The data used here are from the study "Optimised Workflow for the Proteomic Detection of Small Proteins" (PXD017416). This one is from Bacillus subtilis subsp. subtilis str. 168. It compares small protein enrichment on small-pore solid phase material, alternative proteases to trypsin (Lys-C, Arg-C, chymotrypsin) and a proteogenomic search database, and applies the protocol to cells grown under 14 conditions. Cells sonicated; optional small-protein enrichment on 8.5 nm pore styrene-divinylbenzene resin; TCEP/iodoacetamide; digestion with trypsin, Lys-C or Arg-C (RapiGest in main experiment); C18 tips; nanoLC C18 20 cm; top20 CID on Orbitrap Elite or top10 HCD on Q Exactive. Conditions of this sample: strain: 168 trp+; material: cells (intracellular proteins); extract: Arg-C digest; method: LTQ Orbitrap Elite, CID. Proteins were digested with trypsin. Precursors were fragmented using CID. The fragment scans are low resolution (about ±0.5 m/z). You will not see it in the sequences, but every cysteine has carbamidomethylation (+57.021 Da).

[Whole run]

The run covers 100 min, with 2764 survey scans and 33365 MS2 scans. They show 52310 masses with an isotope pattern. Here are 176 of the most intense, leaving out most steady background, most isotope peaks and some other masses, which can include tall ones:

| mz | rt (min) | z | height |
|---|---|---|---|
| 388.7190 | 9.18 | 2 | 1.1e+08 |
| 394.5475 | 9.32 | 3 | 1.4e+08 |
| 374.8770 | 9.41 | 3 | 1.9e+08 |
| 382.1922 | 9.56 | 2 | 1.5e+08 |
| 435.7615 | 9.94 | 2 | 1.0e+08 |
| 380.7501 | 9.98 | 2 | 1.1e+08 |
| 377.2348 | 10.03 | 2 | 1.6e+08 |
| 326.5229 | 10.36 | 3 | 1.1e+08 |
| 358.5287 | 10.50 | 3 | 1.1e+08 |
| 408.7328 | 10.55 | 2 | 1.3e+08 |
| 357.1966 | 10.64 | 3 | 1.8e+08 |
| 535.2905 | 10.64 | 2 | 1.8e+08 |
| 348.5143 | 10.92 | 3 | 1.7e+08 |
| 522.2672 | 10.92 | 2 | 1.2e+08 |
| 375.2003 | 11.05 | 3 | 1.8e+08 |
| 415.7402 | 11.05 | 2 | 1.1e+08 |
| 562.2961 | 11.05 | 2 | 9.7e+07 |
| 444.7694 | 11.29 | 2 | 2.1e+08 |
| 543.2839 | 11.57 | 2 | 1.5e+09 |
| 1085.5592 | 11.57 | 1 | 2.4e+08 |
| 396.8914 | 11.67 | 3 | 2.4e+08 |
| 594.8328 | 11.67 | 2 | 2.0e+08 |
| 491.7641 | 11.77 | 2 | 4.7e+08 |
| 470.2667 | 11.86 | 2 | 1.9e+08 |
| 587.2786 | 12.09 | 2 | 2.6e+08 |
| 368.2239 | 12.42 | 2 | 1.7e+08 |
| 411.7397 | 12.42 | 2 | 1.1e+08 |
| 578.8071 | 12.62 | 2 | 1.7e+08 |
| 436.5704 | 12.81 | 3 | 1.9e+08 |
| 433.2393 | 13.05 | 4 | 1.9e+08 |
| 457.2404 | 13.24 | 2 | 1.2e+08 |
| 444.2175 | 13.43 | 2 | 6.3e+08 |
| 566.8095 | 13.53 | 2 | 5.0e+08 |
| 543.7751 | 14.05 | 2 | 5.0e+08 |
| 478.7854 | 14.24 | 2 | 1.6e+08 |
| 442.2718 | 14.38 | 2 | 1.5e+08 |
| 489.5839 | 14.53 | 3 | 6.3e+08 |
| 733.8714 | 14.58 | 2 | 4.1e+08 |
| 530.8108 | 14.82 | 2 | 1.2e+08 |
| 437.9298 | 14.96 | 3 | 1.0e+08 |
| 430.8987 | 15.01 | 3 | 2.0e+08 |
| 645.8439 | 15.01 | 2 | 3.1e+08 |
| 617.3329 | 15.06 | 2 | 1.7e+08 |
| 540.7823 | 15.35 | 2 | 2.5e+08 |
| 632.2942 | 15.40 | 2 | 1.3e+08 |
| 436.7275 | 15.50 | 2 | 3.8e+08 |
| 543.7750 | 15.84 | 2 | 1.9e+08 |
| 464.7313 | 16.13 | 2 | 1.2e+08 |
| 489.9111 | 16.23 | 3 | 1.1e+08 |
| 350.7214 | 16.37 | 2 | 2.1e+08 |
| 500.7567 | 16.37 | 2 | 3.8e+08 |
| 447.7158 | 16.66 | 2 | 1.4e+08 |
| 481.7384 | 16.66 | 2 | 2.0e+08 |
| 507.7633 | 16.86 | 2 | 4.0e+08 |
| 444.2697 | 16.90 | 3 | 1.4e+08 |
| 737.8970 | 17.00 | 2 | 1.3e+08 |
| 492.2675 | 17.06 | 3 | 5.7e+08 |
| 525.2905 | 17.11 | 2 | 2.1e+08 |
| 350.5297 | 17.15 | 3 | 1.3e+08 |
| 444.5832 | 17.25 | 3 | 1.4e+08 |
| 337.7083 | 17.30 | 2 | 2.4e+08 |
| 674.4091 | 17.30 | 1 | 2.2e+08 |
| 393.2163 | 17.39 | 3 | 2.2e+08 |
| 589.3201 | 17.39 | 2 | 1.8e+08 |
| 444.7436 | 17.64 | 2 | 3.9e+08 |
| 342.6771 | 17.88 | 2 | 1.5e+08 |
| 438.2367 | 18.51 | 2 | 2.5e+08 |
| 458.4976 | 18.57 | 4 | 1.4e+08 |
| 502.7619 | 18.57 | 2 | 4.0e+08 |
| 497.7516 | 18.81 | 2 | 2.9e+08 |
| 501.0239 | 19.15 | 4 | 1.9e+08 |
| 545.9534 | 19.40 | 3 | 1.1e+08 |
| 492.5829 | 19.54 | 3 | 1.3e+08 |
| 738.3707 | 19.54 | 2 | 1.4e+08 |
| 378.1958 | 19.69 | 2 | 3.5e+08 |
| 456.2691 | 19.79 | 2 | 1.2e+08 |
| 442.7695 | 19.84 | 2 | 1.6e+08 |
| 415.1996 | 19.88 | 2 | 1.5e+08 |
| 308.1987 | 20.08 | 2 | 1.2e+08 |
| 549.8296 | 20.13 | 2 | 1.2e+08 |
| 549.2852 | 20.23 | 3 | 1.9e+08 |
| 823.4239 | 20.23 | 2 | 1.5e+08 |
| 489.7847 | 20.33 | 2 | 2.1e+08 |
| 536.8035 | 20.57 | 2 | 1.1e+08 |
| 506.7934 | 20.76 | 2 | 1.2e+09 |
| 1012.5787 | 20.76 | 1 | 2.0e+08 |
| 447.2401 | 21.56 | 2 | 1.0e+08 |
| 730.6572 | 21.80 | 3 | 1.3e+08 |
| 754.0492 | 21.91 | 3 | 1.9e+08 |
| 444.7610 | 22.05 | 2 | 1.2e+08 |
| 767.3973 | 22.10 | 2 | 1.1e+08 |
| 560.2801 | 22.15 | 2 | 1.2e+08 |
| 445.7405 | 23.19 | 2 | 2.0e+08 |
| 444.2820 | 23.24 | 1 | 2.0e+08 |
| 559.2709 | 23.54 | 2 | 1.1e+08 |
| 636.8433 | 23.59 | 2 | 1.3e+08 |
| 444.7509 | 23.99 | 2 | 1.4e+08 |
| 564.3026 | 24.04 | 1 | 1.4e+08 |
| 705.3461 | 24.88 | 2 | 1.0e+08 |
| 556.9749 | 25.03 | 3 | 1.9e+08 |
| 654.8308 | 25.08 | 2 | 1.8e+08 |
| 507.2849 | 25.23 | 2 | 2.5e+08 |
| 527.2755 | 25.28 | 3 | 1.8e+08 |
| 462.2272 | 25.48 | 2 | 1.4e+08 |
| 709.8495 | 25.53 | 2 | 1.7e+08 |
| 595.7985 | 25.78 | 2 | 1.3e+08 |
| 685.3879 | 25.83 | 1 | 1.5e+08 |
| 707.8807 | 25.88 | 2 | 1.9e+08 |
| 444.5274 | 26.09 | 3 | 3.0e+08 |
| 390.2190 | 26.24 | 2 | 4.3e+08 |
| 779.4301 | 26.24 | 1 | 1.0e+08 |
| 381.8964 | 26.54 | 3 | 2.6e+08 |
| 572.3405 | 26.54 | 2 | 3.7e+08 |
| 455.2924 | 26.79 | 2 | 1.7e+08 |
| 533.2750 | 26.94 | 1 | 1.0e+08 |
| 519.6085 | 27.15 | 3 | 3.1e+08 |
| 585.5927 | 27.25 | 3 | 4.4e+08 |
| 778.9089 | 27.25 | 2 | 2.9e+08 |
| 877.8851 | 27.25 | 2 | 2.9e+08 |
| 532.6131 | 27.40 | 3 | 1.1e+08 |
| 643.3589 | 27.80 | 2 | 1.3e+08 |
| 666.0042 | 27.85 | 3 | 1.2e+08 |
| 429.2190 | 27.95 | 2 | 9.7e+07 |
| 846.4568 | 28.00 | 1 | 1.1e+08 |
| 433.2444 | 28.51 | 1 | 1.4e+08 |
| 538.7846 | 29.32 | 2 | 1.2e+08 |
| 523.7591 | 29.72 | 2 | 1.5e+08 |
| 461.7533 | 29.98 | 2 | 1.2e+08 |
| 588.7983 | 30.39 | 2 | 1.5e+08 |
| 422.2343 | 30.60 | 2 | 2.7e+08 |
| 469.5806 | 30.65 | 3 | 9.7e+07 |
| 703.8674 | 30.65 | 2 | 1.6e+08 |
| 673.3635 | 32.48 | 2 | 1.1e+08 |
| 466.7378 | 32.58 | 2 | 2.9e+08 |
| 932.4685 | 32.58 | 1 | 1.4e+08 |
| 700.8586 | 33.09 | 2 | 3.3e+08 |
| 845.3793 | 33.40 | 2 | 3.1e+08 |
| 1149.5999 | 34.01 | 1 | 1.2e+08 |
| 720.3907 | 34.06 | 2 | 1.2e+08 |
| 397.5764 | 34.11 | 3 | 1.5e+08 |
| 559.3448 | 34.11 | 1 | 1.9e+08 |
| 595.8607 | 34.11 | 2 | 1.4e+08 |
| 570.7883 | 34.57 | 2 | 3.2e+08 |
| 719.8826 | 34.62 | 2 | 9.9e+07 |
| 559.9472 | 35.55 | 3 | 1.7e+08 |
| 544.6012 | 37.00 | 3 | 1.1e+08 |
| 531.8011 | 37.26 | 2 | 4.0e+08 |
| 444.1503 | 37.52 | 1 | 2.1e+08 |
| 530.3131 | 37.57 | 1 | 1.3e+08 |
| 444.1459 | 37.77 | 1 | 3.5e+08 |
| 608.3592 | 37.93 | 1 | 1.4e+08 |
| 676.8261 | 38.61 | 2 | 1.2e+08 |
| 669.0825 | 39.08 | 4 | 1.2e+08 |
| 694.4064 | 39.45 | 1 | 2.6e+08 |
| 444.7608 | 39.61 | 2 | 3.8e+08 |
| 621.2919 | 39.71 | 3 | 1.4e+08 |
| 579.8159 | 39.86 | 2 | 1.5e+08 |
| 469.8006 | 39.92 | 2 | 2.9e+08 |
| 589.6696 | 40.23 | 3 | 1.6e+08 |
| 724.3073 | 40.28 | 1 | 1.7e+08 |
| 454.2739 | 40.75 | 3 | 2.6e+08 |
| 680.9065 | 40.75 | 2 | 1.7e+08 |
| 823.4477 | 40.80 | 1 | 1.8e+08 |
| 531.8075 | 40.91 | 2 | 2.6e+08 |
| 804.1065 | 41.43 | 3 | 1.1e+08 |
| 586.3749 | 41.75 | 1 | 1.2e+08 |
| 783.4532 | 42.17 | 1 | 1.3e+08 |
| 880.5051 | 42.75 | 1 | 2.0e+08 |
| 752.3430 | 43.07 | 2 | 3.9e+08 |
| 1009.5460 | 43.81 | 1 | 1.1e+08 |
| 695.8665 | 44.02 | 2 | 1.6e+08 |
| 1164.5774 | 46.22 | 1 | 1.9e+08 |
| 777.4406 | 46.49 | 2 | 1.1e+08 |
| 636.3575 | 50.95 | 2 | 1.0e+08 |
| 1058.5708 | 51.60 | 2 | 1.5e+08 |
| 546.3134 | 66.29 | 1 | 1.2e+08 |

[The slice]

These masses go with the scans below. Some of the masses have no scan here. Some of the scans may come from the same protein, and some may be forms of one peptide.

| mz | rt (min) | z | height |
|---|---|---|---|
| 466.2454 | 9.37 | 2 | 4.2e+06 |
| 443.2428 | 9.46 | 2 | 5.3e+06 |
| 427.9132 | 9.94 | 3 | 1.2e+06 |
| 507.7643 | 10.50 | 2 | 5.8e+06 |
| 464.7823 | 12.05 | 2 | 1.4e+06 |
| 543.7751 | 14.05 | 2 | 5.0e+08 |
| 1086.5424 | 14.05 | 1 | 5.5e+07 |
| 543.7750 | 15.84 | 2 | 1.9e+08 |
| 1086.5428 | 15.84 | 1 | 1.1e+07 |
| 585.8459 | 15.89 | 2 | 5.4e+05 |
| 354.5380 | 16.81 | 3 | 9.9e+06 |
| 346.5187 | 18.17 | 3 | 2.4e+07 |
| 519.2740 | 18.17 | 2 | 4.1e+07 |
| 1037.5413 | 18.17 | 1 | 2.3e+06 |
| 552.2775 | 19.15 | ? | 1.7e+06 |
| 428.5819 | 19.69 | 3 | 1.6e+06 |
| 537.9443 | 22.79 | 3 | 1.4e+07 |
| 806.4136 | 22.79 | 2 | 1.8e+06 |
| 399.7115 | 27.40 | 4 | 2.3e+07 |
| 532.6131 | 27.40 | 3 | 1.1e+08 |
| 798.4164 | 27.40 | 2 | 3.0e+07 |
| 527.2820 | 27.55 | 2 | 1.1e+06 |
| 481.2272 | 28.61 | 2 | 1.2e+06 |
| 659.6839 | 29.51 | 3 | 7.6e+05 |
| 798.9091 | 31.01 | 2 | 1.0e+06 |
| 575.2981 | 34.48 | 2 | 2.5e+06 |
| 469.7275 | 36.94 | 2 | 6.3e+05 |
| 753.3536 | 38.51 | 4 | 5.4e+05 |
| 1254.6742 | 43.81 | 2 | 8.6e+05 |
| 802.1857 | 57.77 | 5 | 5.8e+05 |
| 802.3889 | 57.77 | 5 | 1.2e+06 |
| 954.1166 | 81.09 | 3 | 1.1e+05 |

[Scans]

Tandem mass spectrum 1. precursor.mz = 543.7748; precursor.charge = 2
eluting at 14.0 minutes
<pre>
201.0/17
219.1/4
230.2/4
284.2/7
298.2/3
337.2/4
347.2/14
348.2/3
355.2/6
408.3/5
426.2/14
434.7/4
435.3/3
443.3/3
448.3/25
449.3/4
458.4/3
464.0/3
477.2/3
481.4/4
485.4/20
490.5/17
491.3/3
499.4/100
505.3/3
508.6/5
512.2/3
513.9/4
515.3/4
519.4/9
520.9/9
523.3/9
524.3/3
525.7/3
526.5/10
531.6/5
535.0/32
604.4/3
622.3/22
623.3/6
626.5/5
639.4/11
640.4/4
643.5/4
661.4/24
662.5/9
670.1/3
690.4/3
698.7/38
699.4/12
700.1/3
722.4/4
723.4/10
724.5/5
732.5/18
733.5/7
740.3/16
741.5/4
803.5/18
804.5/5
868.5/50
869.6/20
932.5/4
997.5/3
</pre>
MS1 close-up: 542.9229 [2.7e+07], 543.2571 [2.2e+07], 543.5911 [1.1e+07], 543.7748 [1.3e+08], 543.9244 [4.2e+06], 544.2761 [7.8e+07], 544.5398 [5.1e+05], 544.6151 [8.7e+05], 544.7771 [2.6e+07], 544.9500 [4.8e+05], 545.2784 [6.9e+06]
Peak labels: 219.1: y2 +EA, 347.2: y3 +K, 448.3: y4 +T, 661.4: y6 +NV, 732.5: y7 +A, 803.5: y8 +A, 932.5: y9 +Q(deam), 515.3: y10^2+ +P, 284.2: b3 +GPQ(deam), 355.2: b4 +A, 426.2: b5 +A, 639.4: b7 +NV, 740.3: b8 +T, 868.5: b9 +K, 997.5: b10 +E, 499.4: b10^2+, 337.2: b4-18, 408.3: b5-18, 523.3: b6-17, 622.3: b7-17, 722.4: b8-18, 723.4: b8-17, 535.0: precursor-18^2+, 449.3: y4 13C, 524.3: b6-17 13C, 623.3: b7-17 13C, 640.4: b7 13C, 662.5: y6 13C, 724.5: b8-17 13C, 733.5: y7 13C, 741.5: b8 13C, 804.5: y8 13C, 869.6: b9 13C
Candidates, best first:
#1 GPQ(deam)AANVTKEA	98%
Protein: Cold shock protein CspB (cspB, P32081)

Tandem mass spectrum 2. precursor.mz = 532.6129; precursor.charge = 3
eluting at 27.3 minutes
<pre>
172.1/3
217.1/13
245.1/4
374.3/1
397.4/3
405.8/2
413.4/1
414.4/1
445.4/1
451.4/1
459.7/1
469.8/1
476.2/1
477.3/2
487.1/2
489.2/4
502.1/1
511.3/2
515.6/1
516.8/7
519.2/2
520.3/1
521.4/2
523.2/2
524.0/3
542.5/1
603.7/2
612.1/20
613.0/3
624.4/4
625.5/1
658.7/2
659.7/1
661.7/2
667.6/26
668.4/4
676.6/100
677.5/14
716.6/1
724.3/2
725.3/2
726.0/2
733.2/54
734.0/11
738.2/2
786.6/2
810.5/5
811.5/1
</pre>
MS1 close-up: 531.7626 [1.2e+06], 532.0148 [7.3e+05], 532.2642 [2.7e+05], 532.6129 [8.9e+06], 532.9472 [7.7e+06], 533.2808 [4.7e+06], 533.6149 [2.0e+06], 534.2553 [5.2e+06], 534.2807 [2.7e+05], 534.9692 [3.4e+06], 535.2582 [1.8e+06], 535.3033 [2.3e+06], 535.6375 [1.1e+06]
Peak labels: 624.4: y5, 810.5: y6 +W, 405.8: y6^2+, 612.1: y10^2+, 676.6: y11^2+ +E, 733.2: y12^2+ +L, 245.1: b2 +ML, 786.6: b7, 667.6: y11-18^2+, 217.1: a2, 625.5: y5 13C, 811.5: y6 13C
Candidates, best first:
#1 MLEGKVKWFNSEK	99%
Protein: Cold shock protein CspB (cspB, P32081)

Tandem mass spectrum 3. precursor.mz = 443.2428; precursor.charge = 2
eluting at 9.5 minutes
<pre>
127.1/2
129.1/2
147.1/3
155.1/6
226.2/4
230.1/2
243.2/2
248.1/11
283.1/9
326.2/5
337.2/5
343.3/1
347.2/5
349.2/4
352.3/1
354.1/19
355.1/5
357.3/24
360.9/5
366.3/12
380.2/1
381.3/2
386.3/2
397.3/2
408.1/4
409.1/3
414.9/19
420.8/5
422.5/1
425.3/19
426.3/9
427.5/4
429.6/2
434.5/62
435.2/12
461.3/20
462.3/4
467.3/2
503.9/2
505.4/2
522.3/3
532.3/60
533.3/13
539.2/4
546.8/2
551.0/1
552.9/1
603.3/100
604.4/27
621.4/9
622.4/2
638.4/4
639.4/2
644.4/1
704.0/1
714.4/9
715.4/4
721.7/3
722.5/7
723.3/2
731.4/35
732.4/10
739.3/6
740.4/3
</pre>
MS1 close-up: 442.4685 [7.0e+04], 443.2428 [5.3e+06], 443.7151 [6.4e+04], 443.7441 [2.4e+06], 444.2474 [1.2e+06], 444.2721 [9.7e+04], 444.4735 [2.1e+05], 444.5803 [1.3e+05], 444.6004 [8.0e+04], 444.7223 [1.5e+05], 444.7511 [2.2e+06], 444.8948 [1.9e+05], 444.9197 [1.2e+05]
Relative to scan 1, this peptide measures about 201.06 Da lighter. Shifted by that mass, divided by the ion's charge: scan 1's b8 to 539.2 (b6 here), y9 to 731.4 (y7 here), y10^2+ to 414.9 (y8^2+ here).
Peak labels: 147.1: y1 +K, 248.1: y2 +T, 347.2: y3 +V, 461.3: y4 +N, 532.3: y5 +A, 603.3: y6 +A, 731.4: y7 +Q, 366.3: y7^2+, 414.9: y8^2+ +P, 155.1: b2 +GP, 283.1: b3 +Q, 354.1: b4 +A, 425.3: b5 +A, 539.2: b6 +N, 638.4: b7 +V, 739.3: b8 +T, 129.1: y1-18, 714.4: y7-17, 357.3: y7-18^2+, 337.2: b4-17, 408.1: b5-17, 127.1: a2, 434.5: precursor-18^2+, 355.1: b4 13C, 462.3: y4 13C, 533.3: y5 13C, 604.4: y6 13C, 639.4: b7 13C, 715.4: y7-17 13C, 732.4: y7 13C, 740.4: b8 13C
Candidates, best first:
#1 GPQAANVTK	99%
Protein: Cold shock protein CspB (cspB, P32081)

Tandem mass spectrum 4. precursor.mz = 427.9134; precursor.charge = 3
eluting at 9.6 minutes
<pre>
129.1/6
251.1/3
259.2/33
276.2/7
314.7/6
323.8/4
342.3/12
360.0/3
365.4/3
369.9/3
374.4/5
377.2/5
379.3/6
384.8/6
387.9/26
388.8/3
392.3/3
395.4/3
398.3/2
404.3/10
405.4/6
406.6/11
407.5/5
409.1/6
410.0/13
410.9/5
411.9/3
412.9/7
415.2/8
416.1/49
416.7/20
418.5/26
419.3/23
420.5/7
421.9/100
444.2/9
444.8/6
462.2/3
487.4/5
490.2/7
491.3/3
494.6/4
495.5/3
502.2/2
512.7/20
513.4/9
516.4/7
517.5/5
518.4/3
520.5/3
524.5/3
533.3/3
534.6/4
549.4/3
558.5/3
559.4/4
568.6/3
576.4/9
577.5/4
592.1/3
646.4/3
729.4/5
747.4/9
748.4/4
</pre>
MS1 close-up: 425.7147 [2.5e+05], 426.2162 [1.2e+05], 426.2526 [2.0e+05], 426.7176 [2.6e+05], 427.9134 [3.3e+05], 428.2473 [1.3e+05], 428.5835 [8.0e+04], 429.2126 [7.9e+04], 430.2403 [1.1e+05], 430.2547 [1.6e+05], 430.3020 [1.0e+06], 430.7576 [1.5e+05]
Peak labels: 276.2: y2 +TR, 404.3: y3 +K, 646.4: y5 +EL, 387.9: y6^2+ +K, 444.2: y7^2+ +I, 512.7: y8^2+ +H, 342.3: y8^3+, 747.4: b6-18, 259.2: y6^3+ or y4^2+, 421.9: precursor-18^3+, 748.4: b6-18 13C
Candidates, best first:
#1 EQHIKELKTR	99%
Protein: 5-oxoprolinase subunit C (pxpC, Q7WY77)

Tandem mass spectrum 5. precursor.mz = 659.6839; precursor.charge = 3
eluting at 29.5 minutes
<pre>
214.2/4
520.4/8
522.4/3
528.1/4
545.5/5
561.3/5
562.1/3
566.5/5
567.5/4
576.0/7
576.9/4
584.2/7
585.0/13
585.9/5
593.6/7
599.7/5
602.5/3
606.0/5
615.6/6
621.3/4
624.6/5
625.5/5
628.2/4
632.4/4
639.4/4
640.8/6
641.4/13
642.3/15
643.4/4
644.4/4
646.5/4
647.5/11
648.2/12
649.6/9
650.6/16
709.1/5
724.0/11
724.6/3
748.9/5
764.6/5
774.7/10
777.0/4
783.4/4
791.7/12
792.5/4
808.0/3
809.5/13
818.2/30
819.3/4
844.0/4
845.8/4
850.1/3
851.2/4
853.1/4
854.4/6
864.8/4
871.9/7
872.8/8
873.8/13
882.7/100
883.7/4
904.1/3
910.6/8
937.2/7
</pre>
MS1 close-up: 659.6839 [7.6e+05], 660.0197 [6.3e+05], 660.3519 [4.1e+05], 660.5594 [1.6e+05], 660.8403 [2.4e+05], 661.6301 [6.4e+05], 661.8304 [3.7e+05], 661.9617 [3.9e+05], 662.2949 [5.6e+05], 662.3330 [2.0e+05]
Peak labels: 561.3: y4, 809.5: y6 +FT, 910.6: y7 +T, 904.1: y16^2+, 585.0: b12^2+, 644.4: y5-18, 774.7: y13-18^2+, 649.6: b13-18^2+
Candidates, best first:
#1 VAVAANSLKNVTFTEEQR	90%
Protein: DNA-directed RNA polymerase subunit beta' (rpoC, P37871)

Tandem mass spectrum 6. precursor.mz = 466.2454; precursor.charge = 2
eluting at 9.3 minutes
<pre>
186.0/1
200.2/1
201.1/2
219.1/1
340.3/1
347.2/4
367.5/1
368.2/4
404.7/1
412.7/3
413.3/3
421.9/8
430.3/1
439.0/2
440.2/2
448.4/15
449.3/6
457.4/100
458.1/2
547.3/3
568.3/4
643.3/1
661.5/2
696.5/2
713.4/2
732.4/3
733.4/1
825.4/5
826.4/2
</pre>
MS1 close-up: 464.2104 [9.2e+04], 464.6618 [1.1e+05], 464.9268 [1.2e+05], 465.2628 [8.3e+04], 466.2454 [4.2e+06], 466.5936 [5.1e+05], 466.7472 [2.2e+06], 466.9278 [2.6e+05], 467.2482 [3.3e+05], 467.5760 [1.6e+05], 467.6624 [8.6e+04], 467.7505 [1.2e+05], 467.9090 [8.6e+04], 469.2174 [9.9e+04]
Against scan 1, the neutral mass is about 155.06 Da lighter. The peaks in common include that scan's y3, y4 and y7. Moved by the same mass, divided by the ion's charge: scan 1's b10^2+ to 421.9 (b8^2+ here).
Peak labels: 347.2: y3 +KEA, 448.4: y4 +T, 547.3: y5 +V, 732.4: y7 +AN, 421.9: b8^2+, 368.2: b4-17, 568.3: b6-17, 825.4: b8-17, 457.4: precursor-18^2+, 449.3: y4 13C, 733.4: y7 13C, 826.4: b8-17 13C
Candidates, best first:
#1 QAANVTKEA	99%
Protein: Cold shock protein CspB (cspB, P32081)

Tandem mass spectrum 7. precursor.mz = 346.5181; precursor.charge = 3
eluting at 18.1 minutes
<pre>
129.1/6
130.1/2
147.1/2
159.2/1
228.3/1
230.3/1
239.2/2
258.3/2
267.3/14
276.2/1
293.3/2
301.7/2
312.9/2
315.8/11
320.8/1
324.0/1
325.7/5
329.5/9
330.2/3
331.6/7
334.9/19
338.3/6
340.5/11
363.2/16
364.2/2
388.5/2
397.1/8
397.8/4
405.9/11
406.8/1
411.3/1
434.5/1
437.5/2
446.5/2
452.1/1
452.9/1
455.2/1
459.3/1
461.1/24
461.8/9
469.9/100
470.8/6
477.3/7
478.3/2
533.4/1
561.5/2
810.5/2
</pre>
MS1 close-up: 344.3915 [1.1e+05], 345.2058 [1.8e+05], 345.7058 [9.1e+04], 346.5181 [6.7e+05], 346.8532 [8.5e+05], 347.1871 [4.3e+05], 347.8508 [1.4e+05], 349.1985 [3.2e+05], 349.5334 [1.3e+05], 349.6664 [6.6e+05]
Peak labels: 363.2: y3 +SEK, 477.3: y4 +N, 405.9: y6^2+ +WF, 469.9: y7^2+ +K, 338.3: b5^2+, 129.1: y1-18, 461.1: y7-18^2+ or y7-17^2+, 340.5: precursor-18^3+, 364.2: y3 13C, 478.3: y4 13C
Candidates, best first:
#1 VKWFNSEK	99%
Protein: Cold shock protein CspB (cspB, P32081)

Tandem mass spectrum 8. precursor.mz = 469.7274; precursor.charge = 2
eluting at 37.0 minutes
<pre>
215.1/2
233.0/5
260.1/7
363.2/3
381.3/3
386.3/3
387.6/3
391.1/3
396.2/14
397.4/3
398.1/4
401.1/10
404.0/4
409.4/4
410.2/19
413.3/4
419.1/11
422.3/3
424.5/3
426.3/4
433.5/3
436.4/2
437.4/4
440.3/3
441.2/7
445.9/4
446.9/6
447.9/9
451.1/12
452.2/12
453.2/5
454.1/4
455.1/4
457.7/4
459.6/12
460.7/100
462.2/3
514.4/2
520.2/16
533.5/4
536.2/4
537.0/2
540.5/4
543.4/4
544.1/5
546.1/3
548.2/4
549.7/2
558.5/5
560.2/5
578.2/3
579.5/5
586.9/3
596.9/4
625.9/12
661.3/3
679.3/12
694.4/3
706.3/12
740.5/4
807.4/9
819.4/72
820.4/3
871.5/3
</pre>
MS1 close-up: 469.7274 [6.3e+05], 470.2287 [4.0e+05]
Peak labels: 419.1: y3 +WLT, 548.2: y4 +E, 679.3: y5 +M, 807.4: y6 +K, 260.1: b2 +MK, 520.2: b4 +ME, 706.3: b5 +W, 819.4: b6 +L, 410.2: b6^2+, 215.1: y2-18, 661.3: y5-18, 363.2: a3, 460.7: precursor-18^2+, 820.4: b6 13C
Candidates, best first:
#1 MKMEWLT	99%
Protein: 5-oxoprolinase subunit C (pxpC, Q7WY77)

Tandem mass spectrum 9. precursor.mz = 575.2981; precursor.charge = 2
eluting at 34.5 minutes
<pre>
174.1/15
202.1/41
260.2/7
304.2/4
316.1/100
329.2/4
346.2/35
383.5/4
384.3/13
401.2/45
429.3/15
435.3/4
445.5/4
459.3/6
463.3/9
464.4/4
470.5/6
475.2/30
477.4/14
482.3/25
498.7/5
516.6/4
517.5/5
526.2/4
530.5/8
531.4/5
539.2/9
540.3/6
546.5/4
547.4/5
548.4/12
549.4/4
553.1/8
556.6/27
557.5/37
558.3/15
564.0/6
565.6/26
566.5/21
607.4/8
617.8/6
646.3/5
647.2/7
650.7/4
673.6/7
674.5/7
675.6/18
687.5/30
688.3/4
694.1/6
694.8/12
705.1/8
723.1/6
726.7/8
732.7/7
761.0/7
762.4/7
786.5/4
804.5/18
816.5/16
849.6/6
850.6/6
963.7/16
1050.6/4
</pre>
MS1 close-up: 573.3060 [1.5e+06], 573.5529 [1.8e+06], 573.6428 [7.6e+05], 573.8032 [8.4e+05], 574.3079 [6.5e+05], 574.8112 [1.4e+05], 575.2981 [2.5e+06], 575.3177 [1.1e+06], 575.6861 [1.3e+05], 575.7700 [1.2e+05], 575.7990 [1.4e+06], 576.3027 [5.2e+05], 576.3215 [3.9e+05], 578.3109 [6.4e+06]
Peak labels: 346.2: y3 +GNR, 475.2: y4 +E, 687.5: y6 +IV, 816.5: y7 +E, 963.7: y8 +F, 482.3: y8^2+, 1050.6: y9 +S, 463.3: b4, 804.5: b7 +IVE, 329.2: y3-17, 316.1: b3-18, 786.5: b7-18, 435.3: a4, 548.4: a5, 688.3: y6 13C
Candidates, best first:
#1 VSFEIVEGNR	99%
Protein: Cold shock protein CspB (cspB, P32081) (or a close relative)

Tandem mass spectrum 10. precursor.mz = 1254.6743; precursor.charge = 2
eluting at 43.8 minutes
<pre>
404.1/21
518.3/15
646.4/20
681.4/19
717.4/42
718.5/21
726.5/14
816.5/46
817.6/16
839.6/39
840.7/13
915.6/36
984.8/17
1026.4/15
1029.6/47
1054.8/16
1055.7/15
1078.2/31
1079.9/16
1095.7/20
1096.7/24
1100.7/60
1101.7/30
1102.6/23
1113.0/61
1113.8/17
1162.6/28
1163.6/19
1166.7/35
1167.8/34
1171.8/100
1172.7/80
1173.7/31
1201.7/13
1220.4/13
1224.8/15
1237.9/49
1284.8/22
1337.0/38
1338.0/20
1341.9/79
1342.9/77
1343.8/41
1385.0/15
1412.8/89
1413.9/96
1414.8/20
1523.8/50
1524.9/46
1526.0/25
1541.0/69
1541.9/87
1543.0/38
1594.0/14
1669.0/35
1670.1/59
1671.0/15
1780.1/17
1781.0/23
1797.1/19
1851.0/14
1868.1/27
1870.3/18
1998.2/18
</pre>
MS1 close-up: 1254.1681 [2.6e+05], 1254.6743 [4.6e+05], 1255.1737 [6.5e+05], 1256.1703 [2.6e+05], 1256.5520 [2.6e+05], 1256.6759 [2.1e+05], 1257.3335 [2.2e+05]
Peak labels: none made
Candidates, best first: no reliable match

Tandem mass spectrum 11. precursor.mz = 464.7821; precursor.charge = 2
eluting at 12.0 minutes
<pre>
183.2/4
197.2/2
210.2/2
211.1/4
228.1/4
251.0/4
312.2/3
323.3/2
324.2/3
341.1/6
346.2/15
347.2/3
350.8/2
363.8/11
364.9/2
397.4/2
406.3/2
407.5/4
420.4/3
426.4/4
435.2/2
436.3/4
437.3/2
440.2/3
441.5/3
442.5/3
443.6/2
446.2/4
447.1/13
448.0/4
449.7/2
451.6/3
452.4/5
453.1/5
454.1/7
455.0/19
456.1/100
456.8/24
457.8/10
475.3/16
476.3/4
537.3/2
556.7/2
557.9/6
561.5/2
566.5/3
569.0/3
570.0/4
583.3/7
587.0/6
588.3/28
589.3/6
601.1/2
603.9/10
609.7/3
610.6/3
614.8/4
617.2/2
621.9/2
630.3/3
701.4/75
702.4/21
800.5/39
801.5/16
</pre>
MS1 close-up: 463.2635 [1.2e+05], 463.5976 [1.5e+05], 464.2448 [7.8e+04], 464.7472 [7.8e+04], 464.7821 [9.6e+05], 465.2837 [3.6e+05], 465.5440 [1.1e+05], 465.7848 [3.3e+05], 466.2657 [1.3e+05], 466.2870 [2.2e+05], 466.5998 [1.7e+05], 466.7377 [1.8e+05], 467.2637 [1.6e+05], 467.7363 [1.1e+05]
Peak labels: 346.2: y3 +GNR, 475.3: y4 +E, 588.3: y5 +L, 701.4: y6 +L, 800.5: y7 +V, 228.1: b2 +KV, 341.1: b3 +L, 583.3: b5 +LE, 210.2: b2-18, 211.1: b2-17, 323.3: b3-18, 324.2: b3-17, 436.3: b4-18, 456.1: precursor-18^2+, 476.3: y4 13C, 589.3: y5 13C, 702.4: y6 13C, 801.5: y7 13C
Candidates, best first:
#1 KVLLEGNR	99%
Protein: DNA-directed RNA polymerase subunit beta' (rpoC, P37871)

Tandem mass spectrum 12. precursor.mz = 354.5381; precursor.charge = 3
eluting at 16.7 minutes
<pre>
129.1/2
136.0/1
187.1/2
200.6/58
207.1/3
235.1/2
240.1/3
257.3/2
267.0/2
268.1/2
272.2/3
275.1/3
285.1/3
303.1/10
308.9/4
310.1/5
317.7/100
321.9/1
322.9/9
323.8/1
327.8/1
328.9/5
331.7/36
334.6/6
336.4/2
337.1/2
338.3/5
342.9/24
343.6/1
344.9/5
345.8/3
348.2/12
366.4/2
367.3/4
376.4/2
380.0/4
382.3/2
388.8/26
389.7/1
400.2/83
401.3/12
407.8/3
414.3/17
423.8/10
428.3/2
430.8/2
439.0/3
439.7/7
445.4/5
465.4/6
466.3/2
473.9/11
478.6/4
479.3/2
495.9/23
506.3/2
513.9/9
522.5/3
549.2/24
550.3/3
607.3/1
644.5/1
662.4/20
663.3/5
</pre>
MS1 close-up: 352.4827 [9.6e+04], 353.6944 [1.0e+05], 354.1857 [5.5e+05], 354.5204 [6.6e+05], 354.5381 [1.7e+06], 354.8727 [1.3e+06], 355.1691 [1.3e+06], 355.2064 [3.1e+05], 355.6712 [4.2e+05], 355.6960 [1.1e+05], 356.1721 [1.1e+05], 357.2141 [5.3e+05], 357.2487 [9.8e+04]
Peak labels: none made
Candidates, best first: no peptide assigned

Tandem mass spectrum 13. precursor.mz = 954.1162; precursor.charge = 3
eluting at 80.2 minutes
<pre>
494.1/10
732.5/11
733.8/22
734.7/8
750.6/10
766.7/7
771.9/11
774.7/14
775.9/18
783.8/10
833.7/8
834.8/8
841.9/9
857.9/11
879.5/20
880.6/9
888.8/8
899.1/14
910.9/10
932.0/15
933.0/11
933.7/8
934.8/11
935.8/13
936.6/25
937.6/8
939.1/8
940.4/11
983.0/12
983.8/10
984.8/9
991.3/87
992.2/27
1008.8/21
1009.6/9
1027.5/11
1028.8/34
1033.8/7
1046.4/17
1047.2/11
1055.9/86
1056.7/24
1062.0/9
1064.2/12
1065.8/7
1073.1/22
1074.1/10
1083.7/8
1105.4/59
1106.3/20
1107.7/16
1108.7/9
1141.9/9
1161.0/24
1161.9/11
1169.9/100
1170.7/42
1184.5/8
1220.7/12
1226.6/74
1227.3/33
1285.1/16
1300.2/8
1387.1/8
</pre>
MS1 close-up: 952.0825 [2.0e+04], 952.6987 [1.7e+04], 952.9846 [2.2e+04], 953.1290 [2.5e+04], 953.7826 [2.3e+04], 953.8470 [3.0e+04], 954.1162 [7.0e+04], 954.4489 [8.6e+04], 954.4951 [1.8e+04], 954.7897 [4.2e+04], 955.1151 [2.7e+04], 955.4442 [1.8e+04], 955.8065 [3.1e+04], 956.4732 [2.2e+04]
Peak labels: 783.8: y14^2+, 841.9: y15^2+ +D, 899.1: y16^2+ +D, 991.3: y18^2+ +GQ, 1055.9: y19^2+ +E, 1105.4: y20^2+ +V, 1169.9: y21^2+ +E, 1226.6: y22^2+ +I, 1300.2: y23^2+ +F, 879.5: b8, 936.6: b9 +G, 888.8: b16^2+, 1046.4: b10-18, 880.6: b8 13C, 1047.2: b10-18 13C
Candidates, best first:
#1 GFGFIEVEGQDDVFVHFSAIQ(deam)GEGFK	30%
#2 GFGFIEVEGQ(deam)DDVFVHFSAIQGEGFK	20%
Protein: Cold shock protein CspB (cspB, P32081), if the peptide is right

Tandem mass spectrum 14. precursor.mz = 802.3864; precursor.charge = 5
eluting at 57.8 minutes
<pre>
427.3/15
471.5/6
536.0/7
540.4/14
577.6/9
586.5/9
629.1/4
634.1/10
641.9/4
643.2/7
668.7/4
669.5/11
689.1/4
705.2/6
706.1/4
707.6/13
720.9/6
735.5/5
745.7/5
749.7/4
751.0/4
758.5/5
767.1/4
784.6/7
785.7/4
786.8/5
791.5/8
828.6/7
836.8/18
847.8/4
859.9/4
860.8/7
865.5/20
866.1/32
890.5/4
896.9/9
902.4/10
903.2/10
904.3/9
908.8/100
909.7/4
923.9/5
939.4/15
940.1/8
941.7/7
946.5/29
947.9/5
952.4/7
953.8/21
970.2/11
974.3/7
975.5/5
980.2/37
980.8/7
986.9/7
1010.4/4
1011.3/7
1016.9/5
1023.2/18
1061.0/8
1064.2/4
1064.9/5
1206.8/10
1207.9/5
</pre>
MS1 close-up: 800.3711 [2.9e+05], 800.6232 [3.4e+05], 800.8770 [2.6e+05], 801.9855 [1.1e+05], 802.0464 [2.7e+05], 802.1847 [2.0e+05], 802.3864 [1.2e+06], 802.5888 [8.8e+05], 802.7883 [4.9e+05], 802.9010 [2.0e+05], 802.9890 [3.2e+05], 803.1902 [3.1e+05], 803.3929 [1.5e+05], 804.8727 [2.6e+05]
Peak labels: 836.8: y21^3+, 866.1: y22^3+ +S, 908.8: y23^3+ +E, 946.5: y24^3+ +I, 980.2: y25^3+ +T, 1023.2: y26^3+ +E, 586.5: b11^2+, 707.6: b13^2+ +IE, 1061.0: y18^2+ or y27^3+
Candidates, best first:
#1 MAGRPSIDIETIESSWNTIVSGMQETKQIEEEN(deam)KR	50%
#2 MAGRPSIDIETIESSWNTIVSGMQETKQ(deam)IEEENKR	15%
#3 MAGRPSIDIETIESSWNTIVSGMQ(deam)ETKQIEEENKR	10%
Protein: Uncharacterized protein YceH (yceH, O34833), if the peptide is right

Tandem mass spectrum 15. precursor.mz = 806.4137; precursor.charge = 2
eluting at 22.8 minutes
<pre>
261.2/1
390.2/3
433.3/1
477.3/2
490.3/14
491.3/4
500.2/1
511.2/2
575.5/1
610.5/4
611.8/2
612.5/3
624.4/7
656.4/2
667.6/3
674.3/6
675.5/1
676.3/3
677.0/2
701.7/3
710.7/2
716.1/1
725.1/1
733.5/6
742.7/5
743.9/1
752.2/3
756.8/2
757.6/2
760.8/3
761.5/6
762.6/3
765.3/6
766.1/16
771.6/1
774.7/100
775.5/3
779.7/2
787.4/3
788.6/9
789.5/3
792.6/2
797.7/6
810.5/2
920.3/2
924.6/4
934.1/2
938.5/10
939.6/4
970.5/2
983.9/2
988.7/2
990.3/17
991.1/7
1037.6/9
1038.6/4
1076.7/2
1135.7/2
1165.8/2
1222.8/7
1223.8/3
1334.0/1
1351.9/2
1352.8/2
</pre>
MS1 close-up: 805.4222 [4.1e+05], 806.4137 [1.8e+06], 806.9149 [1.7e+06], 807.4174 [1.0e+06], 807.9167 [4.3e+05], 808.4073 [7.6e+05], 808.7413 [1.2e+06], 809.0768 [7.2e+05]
Peak labels: 477.3: y4, 624.4: y5 +F, 938.5: y7 +KW, 1037.6: y8 +V, 1222.8: y10 +GK, 1351.9: y11 +E, 676.3: y11^2+, 390.2: b3 +M(ox)LE, 674.3: b6 +GKV, 988.7: b8 +KW, 1135.7: b9 +F, 656.4: b6-18, 675.5: b6 13C, 939.6: y7 13C, 1038.6: y8 13C, 1223.8: y10 13C, 1352.8: y11 13C
Candidates, best first:
#1 M(ox)LEGKVKWFNSEK	99%
Protein: Cold shock protein CspB (cspB, P32081)

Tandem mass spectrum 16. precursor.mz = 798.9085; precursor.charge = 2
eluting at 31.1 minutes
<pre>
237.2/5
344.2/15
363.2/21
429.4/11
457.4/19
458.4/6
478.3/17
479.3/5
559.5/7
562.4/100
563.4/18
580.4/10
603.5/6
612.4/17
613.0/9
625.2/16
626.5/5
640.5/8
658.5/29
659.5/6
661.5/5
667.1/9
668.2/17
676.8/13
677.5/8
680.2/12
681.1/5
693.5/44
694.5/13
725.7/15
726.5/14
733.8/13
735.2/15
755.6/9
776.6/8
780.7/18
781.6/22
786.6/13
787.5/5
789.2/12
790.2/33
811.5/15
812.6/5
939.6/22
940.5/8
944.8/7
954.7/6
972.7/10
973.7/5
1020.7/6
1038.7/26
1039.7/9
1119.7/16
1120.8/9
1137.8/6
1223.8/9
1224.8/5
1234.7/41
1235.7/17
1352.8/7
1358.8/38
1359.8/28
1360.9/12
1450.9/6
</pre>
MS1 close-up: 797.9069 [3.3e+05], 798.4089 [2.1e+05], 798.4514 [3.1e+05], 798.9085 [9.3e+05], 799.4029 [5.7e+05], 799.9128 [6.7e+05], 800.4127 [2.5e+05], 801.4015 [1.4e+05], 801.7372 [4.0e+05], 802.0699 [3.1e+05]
Peak labels: 363.2: y3 +SEK, 478.3: y4 +N(deam), 625.2: y5 +F, 811.5: y6 +W, 939.6: y7 +K, 1038.7: y8 +V, 1223.8: y10 +GK, 612.4: y10^2+, 1352.8: y11 +E, 733.8: y12^2+ +L, 559.5: b5, 658.5: b6 +V, 786.6: b7 +K, 972.7: b8 +W, 1119.7: b9 +F, 1234.7: b10 +N(deam), 661.5: b11^2+ +S, 1450.9: b12 +E, 1020.7: y8-18, 603.5: y10-18^2+, 640.5: b6-18, 954.7: b8-18, 790.2: precursor-18^2+, 479.3: y4 13C, 659.5: b6 13C, 787.5: b7 13C, 812.6: y6 13C, 940.5: y7 13C, 973.7: b8 13C, 1039.7: y8 13C, 1120.8: b9 13C, 1224.8: y10 13C, 1235.7: b10 13C
Candidates, best first:
#1 MLEGKVKWFN(deam)SEK	99%
Protein: Cold shock protein CspB (cspB, P32081)

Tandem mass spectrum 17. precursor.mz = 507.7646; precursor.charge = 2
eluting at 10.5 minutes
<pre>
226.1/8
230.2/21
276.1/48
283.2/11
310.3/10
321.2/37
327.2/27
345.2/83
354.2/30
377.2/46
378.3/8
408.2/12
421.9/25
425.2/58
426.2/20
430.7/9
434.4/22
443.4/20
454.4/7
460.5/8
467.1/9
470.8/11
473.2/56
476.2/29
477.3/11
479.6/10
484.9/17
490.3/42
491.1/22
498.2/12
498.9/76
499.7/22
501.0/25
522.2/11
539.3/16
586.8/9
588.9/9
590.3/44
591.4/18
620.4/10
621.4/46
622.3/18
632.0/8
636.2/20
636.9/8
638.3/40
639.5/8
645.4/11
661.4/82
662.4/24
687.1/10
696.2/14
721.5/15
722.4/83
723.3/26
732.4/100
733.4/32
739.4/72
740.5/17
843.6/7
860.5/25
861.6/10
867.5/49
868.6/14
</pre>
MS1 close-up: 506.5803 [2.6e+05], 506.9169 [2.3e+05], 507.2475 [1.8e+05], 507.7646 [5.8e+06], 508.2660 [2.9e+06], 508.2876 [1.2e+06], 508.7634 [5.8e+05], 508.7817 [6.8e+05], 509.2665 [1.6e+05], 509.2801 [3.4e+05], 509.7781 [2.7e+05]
Relative to scan 3, the neutral mass is about 129.04 Da heavier. Recurring here: scan 3's b3, b4, b5, b6, b7 and b8. Moved by the same mass: that scan's y1 to 276.1 (y2 here), y2 to 377.2 (y3 here), y3 to 476.2 (y4 here), y4 to 590.3 (y5 here), y5 to 661.4 (y6 here).
Peak labels: 276.1: y2 +KE, 377.2: y3 +T, 476.2: y4 +V, 590.3: y5 +N, 661.4: y6 +A, 732.4: y7 +A, 860.5: y8 +Q, 430.7: y8^2+, 283.2: b3 +GPQ, 354.2: b4 +A, 425.2: b5 +A, 539.3: b6 +N, 638.3: b7 +V, 739.4: b8 +T, 867.5: b9 +K, 408.2: b5-17, 522.2: b6-17, 621.4: b7-17, 721.5: b8-18, 722.4: b8-17, 498.9: precursor-18^2+, 378.3: y3 13C, 426.2: b5 13C, 477.3: y4 13C, 591.4: y5 13C, 622.3: b7-17 13C, 639.5: b7 13C, 662.4: y6 13C, 723.3: b8-17 13C, 733.4: y7 13C, 740.5: b8 13C, 861.6: y8 13C, 868.6: b9 13C
Candidates, best first:
#1 GPQAANVTKE	99%
Protein: Cold shock protein CspB (cspB, P32081)

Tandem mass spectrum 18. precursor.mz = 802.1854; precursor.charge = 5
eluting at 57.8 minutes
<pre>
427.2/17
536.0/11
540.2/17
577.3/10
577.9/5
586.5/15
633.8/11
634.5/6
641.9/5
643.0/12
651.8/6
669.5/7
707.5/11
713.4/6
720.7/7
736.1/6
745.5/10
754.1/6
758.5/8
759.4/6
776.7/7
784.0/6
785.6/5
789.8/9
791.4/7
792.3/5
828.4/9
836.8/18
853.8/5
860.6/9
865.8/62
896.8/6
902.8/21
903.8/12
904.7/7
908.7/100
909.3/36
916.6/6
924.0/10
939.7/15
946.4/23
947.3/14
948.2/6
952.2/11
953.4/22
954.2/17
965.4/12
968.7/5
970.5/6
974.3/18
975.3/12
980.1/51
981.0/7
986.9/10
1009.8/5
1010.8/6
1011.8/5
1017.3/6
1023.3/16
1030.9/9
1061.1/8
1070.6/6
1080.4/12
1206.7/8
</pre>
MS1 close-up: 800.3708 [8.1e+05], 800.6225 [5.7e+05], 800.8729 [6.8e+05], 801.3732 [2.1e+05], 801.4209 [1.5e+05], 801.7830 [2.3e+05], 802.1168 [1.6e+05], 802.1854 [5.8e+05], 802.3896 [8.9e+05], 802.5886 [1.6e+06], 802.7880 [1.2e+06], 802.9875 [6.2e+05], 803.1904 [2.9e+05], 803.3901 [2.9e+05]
Peak labels: 860.6: y14^2+, 745.5: y19^3+, 836.8: y21^3+ +SW, 865.8: y22^3+ +S, 908.7: y23^3+ +E, 946.4: y24^3+ +I, 980.1: y25^3+ +T, 713.4: b7, 828.4: b8 +D, 1070.6: b10 +IE, 536.0: b10^2+, 586.5: b11^2+ +T, 643.0: b12^2+ +I, 707.5: b13^2+ or y18^3+
Candidates, best first:
#1 MAGRPSIDIETIESSWNTIVSGMQETKQIEEENKR	90%
Protein: Uncharacterized protein YceH (yceH, O34833)

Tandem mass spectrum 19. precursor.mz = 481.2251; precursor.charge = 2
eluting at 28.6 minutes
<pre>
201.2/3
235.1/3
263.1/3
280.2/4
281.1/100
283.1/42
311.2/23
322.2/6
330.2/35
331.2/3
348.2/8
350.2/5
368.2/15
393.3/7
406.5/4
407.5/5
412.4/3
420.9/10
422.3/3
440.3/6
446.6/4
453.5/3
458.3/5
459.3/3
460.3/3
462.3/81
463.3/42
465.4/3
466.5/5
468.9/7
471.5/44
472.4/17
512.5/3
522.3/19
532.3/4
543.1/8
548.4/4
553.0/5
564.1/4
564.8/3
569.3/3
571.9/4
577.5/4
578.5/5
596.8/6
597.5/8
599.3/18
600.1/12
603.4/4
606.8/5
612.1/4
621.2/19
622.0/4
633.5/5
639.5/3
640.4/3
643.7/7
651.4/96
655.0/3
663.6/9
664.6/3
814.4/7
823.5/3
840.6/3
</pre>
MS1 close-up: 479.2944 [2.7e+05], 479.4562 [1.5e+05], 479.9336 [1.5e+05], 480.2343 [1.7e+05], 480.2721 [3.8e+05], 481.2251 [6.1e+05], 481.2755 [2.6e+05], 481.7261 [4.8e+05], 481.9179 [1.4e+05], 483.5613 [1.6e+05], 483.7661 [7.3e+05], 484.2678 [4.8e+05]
Peak labels: 322.2: y2 +FR, 393.3: y3 +A, 522.3: y4 +E, 651.4: y5 +E, 814.4: y6 +Y, 311.2: b2 +FY, 440.3: b3 +E, 569.3: b4 +E, 633.5: y5-18, 422.3: b3-18, 283.1: a2
Candidates, best first:
#1 FYEEAFR	98%
Protein: 5-oxoprolinase subunit C (pxpC, Q7WY77)

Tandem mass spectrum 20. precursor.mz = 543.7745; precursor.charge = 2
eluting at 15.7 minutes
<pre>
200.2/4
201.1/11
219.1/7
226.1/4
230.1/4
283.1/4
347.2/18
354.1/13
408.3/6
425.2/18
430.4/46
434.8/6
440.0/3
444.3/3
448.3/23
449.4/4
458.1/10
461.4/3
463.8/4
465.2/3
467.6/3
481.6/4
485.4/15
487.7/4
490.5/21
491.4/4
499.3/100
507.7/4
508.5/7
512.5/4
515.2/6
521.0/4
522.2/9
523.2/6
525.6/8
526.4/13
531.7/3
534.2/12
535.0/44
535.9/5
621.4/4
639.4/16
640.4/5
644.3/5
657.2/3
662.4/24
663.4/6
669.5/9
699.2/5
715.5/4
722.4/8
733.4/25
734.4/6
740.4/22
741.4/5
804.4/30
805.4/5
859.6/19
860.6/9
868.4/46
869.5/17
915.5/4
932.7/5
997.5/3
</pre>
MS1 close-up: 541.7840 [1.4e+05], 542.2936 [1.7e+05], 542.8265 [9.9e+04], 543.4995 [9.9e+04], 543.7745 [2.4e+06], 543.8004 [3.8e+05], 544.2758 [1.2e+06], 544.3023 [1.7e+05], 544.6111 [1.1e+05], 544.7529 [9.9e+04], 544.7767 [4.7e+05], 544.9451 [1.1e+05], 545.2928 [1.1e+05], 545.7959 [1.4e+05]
Same precursor as scan 1, but 2 min later. A modification may sit on another residue here, which would move the fragments between the two sites. Recurring here: scan 1's b8, b9, b10, b10^2+, y2, y3, y4 and y10^2+.
Peak labels: 219.1: y2 +EA, 347.2: y3 +K, 448.3: y4 +T, 662.4: y6 +N(deam)V, 733.4: y7 +A, 804.4: y8 +A, 515.2: y10^2+ +PQ, 283.1: b3 +GPQ, 354.1: b4 +A, 425.2: b5 +A, 639.4: b7 +N(deam)V, 740.4: b8 +T, 868.4: b9 +K, 997.5: b10 +E, 499.3: b10^2+, 201.1: y2-18, 644.3: y6-18, 915.5: y9-17, 522.2: b6-18, 621.4: b7-18, 722.4: b8-18, 535.0: precursor-18^2+, 449.4: y4 13C, 640.4: b7 13C, 663.4: y6 13C, 734.4: y7 13C, 741.4: b8 13C, 805.4: y8 13C, 869.5: b9 13C
Candidates, best first:
#1 GPQAAN(deam)VTKEA	98%
Protein: Cold shock protein CspB (cspB, P32081)

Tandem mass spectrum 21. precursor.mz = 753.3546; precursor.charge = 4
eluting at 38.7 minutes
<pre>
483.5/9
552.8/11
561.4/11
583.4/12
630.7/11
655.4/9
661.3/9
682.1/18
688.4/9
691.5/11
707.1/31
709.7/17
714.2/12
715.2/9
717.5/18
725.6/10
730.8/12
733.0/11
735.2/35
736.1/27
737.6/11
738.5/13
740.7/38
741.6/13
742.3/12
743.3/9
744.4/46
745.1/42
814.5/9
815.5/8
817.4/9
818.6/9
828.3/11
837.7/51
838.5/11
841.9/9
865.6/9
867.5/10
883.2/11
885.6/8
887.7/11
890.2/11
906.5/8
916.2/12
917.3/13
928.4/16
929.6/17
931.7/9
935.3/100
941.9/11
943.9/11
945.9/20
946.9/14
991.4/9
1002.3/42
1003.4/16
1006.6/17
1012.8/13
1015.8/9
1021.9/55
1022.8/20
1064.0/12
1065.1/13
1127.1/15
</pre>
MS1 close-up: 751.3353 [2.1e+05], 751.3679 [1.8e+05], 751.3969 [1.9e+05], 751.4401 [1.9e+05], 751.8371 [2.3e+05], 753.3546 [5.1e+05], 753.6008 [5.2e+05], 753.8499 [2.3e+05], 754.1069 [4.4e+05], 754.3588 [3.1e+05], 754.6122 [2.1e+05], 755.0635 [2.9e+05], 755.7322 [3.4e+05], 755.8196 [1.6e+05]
Peak labels: 717.5: y6, 883.2: y15^2+, 1021.9: y18^2+ +GGY
Candidates, best first:
#1 AHGYDTNPIGGYDKENIAETFGLDKER	90%
Protein: Putative NAD(P)H nitroreductase YdgI (ydgI, P96707)

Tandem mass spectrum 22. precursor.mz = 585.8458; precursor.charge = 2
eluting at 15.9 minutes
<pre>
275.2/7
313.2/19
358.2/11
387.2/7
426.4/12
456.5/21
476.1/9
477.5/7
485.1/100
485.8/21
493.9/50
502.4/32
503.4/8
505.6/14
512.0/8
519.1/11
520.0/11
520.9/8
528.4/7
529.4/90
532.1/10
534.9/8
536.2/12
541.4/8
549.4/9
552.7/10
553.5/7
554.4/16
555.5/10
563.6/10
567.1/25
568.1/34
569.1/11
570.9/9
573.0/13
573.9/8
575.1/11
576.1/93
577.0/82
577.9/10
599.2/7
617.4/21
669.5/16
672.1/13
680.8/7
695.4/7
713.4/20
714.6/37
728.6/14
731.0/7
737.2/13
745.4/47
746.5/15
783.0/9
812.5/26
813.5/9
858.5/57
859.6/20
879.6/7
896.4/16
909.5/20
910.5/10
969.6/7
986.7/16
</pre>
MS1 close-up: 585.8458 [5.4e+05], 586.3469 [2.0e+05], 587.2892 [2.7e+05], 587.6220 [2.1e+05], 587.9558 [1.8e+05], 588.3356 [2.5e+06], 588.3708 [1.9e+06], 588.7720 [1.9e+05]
Peak labels: 275.2: y2 +KK, 502.4: y4 +NI, 617.4: y5 +D, 745.4: y6 +Q, 858.5: y7 +L, 986.7: y8 +Q, 493.9: y8^2+, 529.4: y9^2+ +A, 313.2: b3 +IAQ, 426.4: b4 +L, 554.4: b5 +Q, 669.5: b6 +D, 896.4: b8 +NI, 969.6: y8-17, 879.6: b8-17, 503.4: y4 13C, 746.5: y6 13C, 859.6: y7 13C
Candidates, best first:
#1 IAQLQDNIKK	99%
Protein: Uncharacterized protein YceH (yceH, O34833)

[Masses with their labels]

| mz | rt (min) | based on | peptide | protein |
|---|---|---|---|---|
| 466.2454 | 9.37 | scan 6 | QAANVTKEA | cspB |
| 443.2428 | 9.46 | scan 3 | GPQAANVTK | cspB |
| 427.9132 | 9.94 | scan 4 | EQHIKELKTR | pxpC |
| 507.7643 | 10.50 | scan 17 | GPQAANVTKE | cspB |
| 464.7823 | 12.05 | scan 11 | KVLLEGNR | rpoC |
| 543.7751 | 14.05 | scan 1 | GPQ(deam)AANVTKEA | cspB |
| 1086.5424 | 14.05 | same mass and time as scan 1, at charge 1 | GPQ(deam)AANVTKEA | cspB |
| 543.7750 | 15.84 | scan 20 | GPQAAN(deam)VTKEA | cspB |
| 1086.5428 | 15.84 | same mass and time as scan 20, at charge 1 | GPQAAN(deam)VTKEA | cspB |
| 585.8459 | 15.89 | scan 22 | IAQLQDNIKK | yceH |
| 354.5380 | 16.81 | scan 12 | not assigned | - |
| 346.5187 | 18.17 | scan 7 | VKWFNSEK | cspB |
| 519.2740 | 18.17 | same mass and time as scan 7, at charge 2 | VKWFNSEK | cspB |
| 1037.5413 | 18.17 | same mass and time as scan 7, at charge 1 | VKWFNSEK | cspB |
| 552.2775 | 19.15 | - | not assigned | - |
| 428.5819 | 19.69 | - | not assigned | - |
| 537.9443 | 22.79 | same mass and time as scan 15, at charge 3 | M(ox)LEGKVKWFNSEK | cspB |
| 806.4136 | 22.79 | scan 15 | M(ox)LEGKVKWFNSEK | cspB |
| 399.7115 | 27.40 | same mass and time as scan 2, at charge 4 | MLEGKVKWFNSEK | cspB |
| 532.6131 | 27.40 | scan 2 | MLEGKVKWFNSEK | cspB |
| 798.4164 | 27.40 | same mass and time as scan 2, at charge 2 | MLEGKVKWFNSEK | cspB |
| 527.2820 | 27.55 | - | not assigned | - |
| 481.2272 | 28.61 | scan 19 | FYEEAFR | pxpC |
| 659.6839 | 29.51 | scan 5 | VAVAANSLKNVTFTEEQR | rpoC |
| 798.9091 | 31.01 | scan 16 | MLEGKVKWFN(deam)SEK | cspB |
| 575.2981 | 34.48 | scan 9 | VSFEIVEGNR | cspB (or a close relative) |
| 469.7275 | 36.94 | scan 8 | MKMEWLT | pxpC |
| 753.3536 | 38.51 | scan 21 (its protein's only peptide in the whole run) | AHGYDTNPIGGYDKENIAETFGLDKER | ydgI (rests on one peptide) |
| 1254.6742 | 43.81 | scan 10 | not assigned | - |
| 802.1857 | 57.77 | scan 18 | MAGRPSIDIETIESSWNTIVSGMQETKQIEEENKR | yceH |
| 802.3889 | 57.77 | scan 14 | MAGRPSIDIETIESSWNTIVSGMQETKQIEEEN(deam)KR (uncertain) | yceH, if the peptide is right |
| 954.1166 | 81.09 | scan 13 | GFGFIEVEGQDDVFVHFSAIQ(deam)GEGFK (only a guess) | cspB, if the peptide is right |

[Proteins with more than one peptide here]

- Scans 1, 2, 3, 6, 7, 9, 15, 16, 17 and 20: 7 peptides of Cold shock protein CspB (cspB, P32081). These scans cover residues 1-13 and 47-67 of its 67 residues. 1 of the peptides could also come from a close relative. Scan 13 may belong here too.
- Scans 4, 8 and 19: 3 peptides of 5-oxoprolinase subunit C (pxpC, Q7WY77). These scans cover residues 216-222 and 319-335 of its 335 residues.
- Scans 5 and 11: 2 peptides of DNA-directed RNA polymerase subunit beta' (rpoC, P37871). These scans cover residues 537-554 and 1105-1112 of its 1199 residues.
- Scans 18 and 22: 2 peptides of Uncharacterized protein YceH (yceH, O34833). These scans cover residues 306-340 and 349-358 of its 363 residues. Scan 14 may belong here too.